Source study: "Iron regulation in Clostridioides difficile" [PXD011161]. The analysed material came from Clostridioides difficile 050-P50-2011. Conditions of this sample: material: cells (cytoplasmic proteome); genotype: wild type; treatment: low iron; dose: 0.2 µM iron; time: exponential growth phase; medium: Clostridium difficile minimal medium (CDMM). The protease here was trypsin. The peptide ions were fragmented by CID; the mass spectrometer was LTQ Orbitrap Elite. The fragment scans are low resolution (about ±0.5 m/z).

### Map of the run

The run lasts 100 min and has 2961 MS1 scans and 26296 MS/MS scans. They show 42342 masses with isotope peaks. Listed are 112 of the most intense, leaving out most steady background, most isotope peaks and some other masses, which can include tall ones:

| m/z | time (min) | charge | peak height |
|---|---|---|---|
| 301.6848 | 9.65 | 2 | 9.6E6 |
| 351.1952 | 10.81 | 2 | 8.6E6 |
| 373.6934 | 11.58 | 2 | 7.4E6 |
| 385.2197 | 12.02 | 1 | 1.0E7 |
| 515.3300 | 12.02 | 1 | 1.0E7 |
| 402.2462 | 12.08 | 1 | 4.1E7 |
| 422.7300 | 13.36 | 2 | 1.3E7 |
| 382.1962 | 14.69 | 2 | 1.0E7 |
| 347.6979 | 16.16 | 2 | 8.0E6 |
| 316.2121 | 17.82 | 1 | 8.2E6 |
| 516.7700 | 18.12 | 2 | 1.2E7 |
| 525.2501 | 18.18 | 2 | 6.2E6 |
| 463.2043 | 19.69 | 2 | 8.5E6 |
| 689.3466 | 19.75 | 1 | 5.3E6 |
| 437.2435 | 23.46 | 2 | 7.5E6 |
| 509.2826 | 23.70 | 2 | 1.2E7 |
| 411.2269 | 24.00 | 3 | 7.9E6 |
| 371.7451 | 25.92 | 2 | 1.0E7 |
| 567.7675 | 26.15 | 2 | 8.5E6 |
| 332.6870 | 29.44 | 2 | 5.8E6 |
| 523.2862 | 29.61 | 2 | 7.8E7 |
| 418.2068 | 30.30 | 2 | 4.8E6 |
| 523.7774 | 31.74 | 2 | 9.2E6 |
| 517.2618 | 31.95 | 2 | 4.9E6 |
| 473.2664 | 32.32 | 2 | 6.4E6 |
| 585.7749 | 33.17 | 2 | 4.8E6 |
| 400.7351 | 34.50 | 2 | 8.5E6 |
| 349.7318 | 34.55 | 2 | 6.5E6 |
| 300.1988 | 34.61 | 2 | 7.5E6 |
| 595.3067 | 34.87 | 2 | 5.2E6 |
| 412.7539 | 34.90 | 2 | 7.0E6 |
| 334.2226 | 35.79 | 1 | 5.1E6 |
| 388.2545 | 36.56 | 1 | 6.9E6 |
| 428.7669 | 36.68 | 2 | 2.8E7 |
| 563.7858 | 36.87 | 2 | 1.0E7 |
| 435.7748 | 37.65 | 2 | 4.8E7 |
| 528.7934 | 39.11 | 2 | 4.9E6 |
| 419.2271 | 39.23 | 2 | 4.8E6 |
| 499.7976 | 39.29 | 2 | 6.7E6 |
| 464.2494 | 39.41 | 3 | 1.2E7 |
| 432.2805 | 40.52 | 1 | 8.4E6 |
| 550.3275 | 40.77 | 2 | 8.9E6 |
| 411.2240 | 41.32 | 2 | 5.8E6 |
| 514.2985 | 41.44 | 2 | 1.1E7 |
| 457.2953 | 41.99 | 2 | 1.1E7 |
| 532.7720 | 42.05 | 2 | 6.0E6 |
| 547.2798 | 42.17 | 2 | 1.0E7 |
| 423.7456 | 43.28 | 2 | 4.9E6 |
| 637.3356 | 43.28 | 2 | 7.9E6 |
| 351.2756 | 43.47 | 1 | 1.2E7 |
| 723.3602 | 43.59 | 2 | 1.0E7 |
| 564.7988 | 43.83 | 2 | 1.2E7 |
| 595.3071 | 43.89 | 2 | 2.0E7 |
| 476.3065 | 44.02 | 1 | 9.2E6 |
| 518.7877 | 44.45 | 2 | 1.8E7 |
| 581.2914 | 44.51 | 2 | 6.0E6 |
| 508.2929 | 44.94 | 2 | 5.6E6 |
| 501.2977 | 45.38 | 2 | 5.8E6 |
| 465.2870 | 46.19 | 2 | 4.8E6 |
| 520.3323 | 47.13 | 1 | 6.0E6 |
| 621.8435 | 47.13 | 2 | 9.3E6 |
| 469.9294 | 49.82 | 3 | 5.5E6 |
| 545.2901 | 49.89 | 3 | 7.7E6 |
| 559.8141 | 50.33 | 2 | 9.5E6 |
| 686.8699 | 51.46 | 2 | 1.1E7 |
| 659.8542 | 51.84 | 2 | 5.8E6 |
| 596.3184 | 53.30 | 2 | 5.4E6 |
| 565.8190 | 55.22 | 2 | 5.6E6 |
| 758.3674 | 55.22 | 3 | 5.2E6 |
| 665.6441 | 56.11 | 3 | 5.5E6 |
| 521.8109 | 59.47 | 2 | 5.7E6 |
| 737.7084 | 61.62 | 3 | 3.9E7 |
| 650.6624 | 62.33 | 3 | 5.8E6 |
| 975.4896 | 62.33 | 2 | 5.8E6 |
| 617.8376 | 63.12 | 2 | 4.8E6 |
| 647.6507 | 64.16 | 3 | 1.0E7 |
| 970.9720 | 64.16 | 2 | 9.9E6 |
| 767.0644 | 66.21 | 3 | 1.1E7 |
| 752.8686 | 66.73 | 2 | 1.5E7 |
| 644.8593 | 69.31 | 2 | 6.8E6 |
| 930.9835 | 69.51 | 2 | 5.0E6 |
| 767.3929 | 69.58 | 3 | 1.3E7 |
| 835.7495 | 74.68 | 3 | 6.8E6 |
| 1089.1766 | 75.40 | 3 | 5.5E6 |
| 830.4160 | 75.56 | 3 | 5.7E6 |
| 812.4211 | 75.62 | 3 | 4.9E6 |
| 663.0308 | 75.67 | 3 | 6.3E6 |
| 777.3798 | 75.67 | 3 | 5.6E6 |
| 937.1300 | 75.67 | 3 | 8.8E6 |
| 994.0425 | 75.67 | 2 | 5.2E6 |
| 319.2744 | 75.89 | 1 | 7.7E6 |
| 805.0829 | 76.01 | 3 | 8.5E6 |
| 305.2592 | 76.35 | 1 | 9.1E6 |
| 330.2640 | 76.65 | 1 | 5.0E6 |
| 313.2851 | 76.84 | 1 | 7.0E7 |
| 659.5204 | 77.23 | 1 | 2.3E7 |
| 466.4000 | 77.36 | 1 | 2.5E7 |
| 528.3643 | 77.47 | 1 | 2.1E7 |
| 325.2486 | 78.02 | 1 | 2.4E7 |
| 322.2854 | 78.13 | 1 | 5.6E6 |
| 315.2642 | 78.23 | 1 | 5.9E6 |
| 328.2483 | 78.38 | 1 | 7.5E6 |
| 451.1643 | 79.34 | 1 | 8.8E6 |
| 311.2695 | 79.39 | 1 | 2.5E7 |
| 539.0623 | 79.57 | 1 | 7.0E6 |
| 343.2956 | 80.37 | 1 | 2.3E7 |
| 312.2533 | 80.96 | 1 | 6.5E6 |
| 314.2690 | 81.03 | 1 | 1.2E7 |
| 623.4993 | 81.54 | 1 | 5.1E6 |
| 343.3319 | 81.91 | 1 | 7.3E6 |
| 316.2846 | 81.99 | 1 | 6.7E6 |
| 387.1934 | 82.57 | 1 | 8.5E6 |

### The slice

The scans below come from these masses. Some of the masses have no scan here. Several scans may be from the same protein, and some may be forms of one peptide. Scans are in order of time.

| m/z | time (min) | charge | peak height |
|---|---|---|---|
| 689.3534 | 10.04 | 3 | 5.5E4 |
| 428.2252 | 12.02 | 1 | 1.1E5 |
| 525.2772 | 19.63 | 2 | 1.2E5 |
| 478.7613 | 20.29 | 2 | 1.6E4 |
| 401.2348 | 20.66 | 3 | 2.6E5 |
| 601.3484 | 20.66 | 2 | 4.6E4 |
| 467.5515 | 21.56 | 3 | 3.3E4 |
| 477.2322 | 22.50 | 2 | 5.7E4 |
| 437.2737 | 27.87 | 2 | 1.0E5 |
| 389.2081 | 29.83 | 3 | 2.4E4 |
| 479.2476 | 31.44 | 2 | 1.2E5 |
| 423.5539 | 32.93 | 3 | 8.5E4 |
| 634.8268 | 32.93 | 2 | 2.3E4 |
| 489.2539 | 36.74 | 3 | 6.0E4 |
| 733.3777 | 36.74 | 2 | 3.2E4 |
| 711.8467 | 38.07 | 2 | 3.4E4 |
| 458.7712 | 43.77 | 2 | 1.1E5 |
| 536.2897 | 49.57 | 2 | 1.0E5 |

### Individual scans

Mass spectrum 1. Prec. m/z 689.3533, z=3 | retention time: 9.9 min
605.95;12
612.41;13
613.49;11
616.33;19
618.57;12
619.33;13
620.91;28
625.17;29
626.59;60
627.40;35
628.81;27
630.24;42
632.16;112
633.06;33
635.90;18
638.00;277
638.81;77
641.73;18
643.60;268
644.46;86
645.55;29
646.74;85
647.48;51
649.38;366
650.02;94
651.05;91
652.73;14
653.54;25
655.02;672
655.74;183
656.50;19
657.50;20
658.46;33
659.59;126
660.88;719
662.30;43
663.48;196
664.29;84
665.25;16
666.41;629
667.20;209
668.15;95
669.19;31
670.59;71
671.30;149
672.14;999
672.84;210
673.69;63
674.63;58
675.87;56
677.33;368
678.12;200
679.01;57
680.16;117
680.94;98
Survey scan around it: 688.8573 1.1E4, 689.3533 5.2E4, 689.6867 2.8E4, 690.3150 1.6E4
Peptide: unknown

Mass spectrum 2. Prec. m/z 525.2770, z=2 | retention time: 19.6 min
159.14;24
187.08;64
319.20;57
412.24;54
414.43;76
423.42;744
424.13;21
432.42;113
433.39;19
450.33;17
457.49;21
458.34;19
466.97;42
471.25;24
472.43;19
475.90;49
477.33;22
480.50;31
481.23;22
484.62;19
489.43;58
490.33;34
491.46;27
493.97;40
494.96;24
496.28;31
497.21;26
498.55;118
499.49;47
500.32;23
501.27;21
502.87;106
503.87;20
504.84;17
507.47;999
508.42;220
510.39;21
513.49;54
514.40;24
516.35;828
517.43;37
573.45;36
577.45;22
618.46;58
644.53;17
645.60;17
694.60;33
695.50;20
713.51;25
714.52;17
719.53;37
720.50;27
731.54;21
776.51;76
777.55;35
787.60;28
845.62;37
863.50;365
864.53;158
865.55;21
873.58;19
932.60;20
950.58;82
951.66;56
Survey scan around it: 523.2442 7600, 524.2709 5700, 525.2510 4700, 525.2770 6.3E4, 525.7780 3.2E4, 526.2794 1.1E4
Peptide: VSSGTEGIATK
P(correct): 99%
From: N-acetylmuramoyl-L-alanine amidase (amiC, A0AB74R611)
Fragment matches:
319.20,y3
432.42,y4
489.43,y5
719.53,y7
776.51,y8
863.50,y9
950.58,y10
475.90,y10++
731.54,b8
845.62,y9-H2O
423.42,y9-H2O++
932.60,y10-H2O
713.51,b8-H2O
159.14,a2
516.35,p-H2O++
433.39,y4 M+1
777.55,y8 M+1
864.53,y9 M+1
951.66,y10 M+1

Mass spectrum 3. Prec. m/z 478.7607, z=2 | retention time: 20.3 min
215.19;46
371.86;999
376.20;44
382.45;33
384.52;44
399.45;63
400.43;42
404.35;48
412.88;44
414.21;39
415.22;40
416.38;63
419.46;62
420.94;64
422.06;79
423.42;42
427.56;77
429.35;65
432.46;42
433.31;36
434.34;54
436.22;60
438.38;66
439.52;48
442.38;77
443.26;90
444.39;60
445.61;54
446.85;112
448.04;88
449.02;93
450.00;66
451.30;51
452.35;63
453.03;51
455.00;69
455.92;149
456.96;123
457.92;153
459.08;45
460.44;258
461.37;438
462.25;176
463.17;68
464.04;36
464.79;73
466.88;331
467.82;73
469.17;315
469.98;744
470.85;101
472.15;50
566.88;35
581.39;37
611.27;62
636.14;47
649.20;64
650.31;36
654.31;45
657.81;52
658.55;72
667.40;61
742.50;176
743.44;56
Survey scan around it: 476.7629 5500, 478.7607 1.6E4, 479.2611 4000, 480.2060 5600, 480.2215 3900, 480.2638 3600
Peptide: no reliable match

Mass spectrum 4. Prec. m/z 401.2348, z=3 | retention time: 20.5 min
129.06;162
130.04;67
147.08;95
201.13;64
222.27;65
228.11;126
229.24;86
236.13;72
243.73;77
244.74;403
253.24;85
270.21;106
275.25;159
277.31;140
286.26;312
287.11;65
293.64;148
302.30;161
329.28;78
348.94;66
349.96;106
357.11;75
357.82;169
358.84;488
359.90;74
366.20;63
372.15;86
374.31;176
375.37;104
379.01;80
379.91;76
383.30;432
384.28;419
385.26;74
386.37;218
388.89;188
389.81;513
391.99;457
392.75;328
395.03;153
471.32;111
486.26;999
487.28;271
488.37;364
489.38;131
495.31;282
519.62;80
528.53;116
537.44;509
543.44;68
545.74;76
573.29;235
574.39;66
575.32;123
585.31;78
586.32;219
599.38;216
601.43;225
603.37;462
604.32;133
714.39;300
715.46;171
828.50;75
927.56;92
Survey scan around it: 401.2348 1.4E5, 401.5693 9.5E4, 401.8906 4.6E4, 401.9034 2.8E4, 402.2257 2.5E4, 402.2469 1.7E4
Peptide: RTIDDNLVKK
P(correct): 90%
Not ruled out: LRSEIDNVKK (confidence 5%)
From: Cof-type HAD-IIB family hydrolase (KRQ00_002737, A0A9P3TU77)
Fragment matches, assuming the first:
147.08,y1
275.25,y2
374.31,y3
358.84,y6++
486.26,b4
243.73,b4++
828.50,b7
927.56,b8
528.53,b9++
129.06,a1 or y1-H2O
601.43,y5 or b5

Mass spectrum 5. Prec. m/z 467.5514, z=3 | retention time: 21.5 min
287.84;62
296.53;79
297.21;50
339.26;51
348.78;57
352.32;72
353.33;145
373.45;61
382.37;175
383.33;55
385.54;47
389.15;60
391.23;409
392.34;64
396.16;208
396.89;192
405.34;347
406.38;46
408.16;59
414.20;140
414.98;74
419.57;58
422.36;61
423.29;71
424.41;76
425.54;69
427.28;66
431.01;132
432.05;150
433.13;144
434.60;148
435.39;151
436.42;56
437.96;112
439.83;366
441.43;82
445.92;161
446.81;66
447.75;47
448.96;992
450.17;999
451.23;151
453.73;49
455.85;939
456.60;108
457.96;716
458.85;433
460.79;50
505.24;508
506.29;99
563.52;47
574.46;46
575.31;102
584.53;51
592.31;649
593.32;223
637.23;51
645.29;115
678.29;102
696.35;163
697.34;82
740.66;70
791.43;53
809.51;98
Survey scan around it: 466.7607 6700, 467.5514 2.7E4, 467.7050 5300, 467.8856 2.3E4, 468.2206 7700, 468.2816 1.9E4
Peptide: ETHDVNISNSER
P(correct): 90%
From: N-acetylmuramoyl-L-alanine amidase (amiC, A0AB74R611)
Fragment matches:
391.23,y3
505.24,y4
592.31,y5
353.33,y6++
696.35,b6
348.78,b6++
809.51,b7
405.34,b7++
448.96,b8++
575.31,y5-NH3
678.29,b6-H2O
439.83,b8-H2O++
392.34,y3 M+1
506.29,y4 M+1
593.32,y5 M+1
697.34,b6 M+1

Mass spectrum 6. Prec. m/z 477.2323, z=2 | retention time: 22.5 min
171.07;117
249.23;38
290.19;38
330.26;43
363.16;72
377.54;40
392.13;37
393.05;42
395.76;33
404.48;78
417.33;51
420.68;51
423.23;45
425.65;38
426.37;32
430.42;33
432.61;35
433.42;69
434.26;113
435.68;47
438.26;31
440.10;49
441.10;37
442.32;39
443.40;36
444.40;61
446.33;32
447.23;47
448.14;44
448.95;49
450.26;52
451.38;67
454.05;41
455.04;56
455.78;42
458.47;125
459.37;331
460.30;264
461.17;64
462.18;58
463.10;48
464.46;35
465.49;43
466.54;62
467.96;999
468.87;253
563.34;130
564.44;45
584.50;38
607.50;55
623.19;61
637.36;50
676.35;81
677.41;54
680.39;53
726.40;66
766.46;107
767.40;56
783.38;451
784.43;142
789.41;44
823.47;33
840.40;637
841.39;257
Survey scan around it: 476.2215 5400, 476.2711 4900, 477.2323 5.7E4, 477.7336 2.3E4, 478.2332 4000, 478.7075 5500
Peptide: IGGYETGEK
P(correct): 98%
From: GGDEF domain-containing protein (KRQ00_000664, A0A9P3YMS4)
Fragment matches:
434.26,y4
563.34,y5
726.40,y6
783.38,y7
840.40,y8
171.07,b2
789.41,b8-H2O
467.96,p-H2O++
564.44,y5 M+1
784.43,y7 M+1
841.39,y8 M+1

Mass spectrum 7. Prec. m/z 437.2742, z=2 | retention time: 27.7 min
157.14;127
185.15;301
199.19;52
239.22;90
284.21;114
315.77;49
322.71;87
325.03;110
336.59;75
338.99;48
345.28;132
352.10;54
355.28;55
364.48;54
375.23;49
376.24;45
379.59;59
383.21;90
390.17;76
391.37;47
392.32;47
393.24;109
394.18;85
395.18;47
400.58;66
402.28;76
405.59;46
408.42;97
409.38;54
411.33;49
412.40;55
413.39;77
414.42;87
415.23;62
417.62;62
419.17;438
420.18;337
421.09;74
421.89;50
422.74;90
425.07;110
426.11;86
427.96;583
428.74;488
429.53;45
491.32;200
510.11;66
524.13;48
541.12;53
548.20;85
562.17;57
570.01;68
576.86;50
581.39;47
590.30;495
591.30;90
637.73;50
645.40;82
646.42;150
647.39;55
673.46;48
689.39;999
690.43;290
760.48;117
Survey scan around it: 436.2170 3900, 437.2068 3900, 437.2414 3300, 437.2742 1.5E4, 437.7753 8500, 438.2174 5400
Peptide: IAVVTAATK
P(correct): 99%
From: NADP-dependent 7-alpha-hydroxysteroid dehydrogenase (NCTC13307_05009, A0A381KMU1)
Fragment matches:
390.17,y4
491.32,y5
590.30,y6
689.39,y7
345.28,y7++
760.48,y8
185.15,b2
284.21,b3
383.21,b4
157.14,a2
355.28,a4
427.96,p-H2O++
591.30,y6 M+1
690.43,y7 M+1

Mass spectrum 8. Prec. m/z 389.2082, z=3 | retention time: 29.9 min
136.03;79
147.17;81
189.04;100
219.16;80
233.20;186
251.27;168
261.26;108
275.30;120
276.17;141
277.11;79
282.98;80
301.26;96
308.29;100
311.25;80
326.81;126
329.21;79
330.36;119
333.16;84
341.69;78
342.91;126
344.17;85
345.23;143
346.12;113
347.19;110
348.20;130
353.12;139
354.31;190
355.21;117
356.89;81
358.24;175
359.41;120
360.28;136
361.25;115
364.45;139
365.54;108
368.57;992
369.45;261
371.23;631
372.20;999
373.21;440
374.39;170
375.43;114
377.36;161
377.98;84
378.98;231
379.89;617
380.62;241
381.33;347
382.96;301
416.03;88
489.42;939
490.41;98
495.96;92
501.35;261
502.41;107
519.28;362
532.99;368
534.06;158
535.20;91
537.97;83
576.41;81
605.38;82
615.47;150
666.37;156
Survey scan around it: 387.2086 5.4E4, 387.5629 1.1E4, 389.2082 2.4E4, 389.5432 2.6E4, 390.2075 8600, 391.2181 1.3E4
Peptide: TSFESIPEKK
P(correct): 98%
From: GGDEF domain-containing protein (KRQ00_000664, A0A9P3YMS4)
Fragment matches:
147.17,y1
275.30,y2
501.35,y4
416.03,y7++
489.42,y8++
532.99,y9++
189.04,b2
333.16,b6++
502.41,y4 M+1

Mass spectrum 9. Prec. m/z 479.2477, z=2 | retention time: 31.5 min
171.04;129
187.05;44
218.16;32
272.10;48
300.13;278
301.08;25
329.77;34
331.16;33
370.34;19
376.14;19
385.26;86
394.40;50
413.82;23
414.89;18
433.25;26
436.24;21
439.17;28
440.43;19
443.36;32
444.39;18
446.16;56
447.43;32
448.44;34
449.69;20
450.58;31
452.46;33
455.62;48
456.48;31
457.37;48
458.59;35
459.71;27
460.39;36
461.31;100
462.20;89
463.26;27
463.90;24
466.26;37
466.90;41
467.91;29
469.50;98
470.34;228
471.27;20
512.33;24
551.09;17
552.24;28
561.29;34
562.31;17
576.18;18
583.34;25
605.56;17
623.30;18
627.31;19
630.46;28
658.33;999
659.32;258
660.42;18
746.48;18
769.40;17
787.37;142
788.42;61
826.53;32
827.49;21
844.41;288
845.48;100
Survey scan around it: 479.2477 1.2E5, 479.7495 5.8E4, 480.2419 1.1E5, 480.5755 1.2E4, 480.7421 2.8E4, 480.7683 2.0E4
Peptide: IGEPDDIAK
P(correct): 99%
From: NADP-dependent 7-alpha-hydroxysteroid dehydrogenase (NCTC13307_05009, A0A381KMU1)
Fragment matches:
218.16,y2
331.16,y3
446.16,y4
561.29,y5
658.33,y6
787.37,y7
844.41,y8
171.04,b2
300.13,b3
512.33,b5
385.26,y7-H2O++
272.10,a3
470.34,p-H2O++
659.32,y6 M+1
788.42,y7 M+1
845.48,y8 M+1

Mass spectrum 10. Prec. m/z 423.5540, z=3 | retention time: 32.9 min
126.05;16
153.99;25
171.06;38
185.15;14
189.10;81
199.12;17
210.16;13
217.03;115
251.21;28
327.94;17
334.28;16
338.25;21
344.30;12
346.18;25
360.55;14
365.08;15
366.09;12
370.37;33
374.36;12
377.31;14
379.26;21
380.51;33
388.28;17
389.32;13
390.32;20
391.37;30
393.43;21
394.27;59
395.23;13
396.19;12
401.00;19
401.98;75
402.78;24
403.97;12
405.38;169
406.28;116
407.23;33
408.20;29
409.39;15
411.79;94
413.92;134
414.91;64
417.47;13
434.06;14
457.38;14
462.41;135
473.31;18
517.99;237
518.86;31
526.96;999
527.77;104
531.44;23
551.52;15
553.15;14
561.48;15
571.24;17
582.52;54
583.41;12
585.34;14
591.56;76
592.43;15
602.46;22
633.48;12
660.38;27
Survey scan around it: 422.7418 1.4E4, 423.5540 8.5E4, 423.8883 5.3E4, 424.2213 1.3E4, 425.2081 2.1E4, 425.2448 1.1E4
Peptide: SEELAHEVINK
P(correct): 99%
From: NADP-dependent 7-alpha-hydroxysteroid dehydrogenase (NCTC13307_05009, A0A381KMU1)
Fragment matches:
602.46,y5
370.37,y6++
462.41,y8++
526.96,y9++
591.56,y10++
217.03,b2
346.18,b3
517.99,y9-H2O++
189.10,a2

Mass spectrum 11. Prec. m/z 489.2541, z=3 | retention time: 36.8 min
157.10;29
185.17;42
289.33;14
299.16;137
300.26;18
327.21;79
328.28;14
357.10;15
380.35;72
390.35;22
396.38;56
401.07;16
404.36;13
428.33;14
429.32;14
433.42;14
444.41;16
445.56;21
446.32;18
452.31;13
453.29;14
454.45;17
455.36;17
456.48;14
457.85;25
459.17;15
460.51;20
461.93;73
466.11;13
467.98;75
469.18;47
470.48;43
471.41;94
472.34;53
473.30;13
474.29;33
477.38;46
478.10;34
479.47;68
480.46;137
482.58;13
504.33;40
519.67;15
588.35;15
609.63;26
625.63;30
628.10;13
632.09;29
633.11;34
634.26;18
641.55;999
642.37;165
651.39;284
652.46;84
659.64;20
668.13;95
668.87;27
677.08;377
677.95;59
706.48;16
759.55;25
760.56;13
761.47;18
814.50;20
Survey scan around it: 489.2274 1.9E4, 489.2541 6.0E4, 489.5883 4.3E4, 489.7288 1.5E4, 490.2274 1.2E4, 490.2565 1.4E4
Peptide: LASRPQGDM(ox)SLFK
P(correct): 85%
Not ruled out: something unlisted (confidence 15%)
From: Transporter, Major Facilitator Superfamily (MFS) (dtpT_2, A0AB74R4Q3)
Fragment matches:
471.41,y8++
677.08,y12++
185.17,b2
327.21,b6++
668.13,y12-H2O++
651.39,b12-H2O++
157.10,a2
641.55,y11++ or y5

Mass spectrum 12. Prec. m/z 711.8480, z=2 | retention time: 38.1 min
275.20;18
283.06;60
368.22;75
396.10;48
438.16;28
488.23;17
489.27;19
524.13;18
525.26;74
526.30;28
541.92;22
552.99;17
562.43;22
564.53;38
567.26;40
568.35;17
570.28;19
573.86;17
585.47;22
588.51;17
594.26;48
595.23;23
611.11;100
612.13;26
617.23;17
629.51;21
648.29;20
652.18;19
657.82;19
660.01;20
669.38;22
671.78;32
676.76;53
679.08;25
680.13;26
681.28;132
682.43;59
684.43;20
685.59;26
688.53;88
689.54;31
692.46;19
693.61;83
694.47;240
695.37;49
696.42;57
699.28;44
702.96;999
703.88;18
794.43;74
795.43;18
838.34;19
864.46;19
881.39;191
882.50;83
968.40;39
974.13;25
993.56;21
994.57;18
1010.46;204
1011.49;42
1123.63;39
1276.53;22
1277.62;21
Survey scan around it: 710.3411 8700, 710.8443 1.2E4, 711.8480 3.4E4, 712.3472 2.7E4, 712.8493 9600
Peptide: QGNIESLNEYQK
P(correct): 99%
From: GGDEF domain-containing protein (KRQ00_000664, A0A9P3YMS4)
Fragment matches:
275.20,y2
438.16,y3
567.26,y4
681.28,y5
794.43,y6
881.39,y7
1010.46,y8
1123.63,y9
562.43,y9++
1276.53,b11
283.06,b3-NH3
396.10,b4-NH3
525.26,b5-NH3
968.40,b9-NH3
702.96,p-H2O++
526.30,b5-NH3 M+1
568.35,y4 M+1
682.43,y5 M+1
795.43,y6 M+1
882.50,y7 M+1
1011.49,y8 M+1

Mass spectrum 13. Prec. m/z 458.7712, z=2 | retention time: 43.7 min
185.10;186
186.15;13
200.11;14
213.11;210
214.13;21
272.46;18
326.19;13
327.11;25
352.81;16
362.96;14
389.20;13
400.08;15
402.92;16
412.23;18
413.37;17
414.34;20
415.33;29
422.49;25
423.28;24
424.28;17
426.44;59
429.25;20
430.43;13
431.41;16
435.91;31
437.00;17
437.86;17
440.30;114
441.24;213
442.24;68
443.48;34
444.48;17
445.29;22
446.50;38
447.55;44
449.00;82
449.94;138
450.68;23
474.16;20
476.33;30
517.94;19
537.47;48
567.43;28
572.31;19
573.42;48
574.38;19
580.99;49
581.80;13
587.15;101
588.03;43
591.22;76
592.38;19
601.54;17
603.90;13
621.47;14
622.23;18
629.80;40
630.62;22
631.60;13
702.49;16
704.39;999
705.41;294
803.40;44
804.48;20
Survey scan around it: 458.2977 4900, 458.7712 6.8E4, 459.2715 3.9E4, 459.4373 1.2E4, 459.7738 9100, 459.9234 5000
Peptide: IVIDSLEK
P(correct): 99%
From: GGDEF domain-containing protein (KRQ00_000664, A0A9P3YMS4)
Fragment matches:
476.33,y4
591.22,y5
704.39,y6
803.40,y7
213.11,b2
441.24,b4
185.10,a2
449.94,p-H2O++
442.24,b4 M+1
592.38,y5 M+1
705.41,y6 M+1
804.48,y7 M+1

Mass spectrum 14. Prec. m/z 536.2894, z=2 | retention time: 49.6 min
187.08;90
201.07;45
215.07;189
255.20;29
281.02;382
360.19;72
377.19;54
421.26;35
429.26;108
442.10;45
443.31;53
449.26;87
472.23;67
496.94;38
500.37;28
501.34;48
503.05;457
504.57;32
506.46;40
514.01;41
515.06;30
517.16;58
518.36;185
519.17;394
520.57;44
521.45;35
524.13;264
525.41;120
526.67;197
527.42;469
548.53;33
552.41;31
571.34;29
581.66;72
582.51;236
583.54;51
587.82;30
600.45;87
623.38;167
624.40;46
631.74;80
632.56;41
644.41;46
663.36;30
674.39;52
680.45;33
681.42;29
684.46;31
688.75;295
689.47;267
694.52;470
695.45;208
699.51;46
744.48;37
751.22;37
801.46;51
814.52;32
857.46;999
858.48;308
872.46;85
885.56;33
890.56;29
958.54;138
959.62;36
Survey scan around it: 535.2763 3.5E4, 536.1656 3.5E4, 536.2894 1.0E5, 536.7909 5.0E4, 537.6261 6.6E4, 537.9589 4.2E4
Peptide: ITYAVFTEK
P(correct): 99%
From: Membrane protein (yhhT_2, A0AAX3H1P0)
Fragment matches:
377.19,y3
623.38,y5
694.52,y6
857.46,y7
429.26,y7++
958.54,y8
215.07,b2
449.26,b4
695.45,b6
187.08,a2
421.26,a4
527.42,p-H2O++
624.40,y5 M+1
858.48,y7 M+1
959.62,y8 M+1

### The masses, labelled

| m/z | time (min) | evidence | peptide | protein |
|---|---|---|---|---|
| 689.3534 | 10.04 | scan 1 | not assigned | - |
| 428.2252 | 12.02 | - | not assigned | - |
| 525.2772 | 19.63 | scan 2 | VSSGTEGIATK | amiC |
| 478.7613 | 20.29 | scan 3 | not assigned | - |
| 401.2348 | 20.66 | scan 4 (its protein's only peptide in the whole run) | RTIDDNLVKK | Cof-type HAD-IIB family hydrolase (A0A9P3TU77) (rests on one peptide) |
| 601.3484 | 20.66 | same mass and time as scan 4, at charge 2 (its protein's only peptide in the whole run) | RTIDDNLVKK | Cof-type HAD-IIB family hydrolase (A0A9P3TU77) (rests on one peptide) |
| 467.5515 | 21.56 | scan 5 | ETHDVNISNSER | amiC |
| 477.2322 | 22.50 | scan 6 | IGGYETGEK | GGDEF domain-containing protein (A0A9P3YMS4) |
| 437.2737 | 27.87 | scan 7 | IAVVTAATK | NADP-dependent 7-alpha-hydroxysteroid dehydrogenase (A0A381KMU1) |
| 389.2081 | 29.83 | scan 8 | TSFESIPEKK | GGDEF domain-containing protein (A0A9P3YMS4) |
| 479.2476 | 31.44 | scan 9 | IGEPDDIAK | NADP-dependent 7-alpha-hydroxysteroid dehydrogenase (A0A381KMU1) |
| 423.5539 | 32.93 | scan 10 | SEELAHEVINK | NADP-dependent 7-alpha-hydroxysteroid dehydrogenase (A0A381KMU1) |
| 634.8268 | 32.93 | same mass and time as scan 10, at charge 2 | SEELAHEVINK | NADP-dependent 7-alpha-hydroxysteroid dehydrogenase (A0A381KMU1) |
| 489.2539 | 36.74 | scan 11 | LASRPQGDM(ox)SLFK | Transporter, Major Facilitator Superfamily (MFS) (A0AB74R4Q3) |
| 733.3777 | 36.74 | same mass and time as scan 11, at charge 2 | LASRPQGDM(ox)SLFK | Transporter, Major Facilitator Superfamily (MFS) (A0AB74R4Q3) |
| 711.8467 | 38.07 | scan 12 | QGNIESLNEYQK | GGDEF domain-containing protein (A0A9P3YMS4) |
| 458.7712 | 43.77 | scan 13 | IVIDSLEK | GGDEF domain-containing protein (A0A9P3YMS4) |
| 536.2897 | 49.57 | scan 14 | ITYAVFTEK | Membrane protein (A0AAX3H1P0) |

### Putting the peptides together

- Scans 2 and 5: 2 peptides of N-acetylmuramoyl-L-alanine amidase (amiC, A0AB74R611). These scans cover residues 120-130 and 160-171 of its 294 residues.
- Scans 6, 8, 12 and 13: 4 peptides of GGDEF domain-containing protein (KRQ00_000664, A0A9P3YMS4). These scans cover residues 66-75, 99-106, 173-181 and 341-352 of its 572 residues.
- Scans 7, 9 and 10: 3 peptides of NADP-dependent 7-alpha-hydroxysteroid dehydrogenase (NCTC13307_05009, A0A381KMU1). These scans cover residues 8-16, 39-49 and 217-225 of its 262 residues.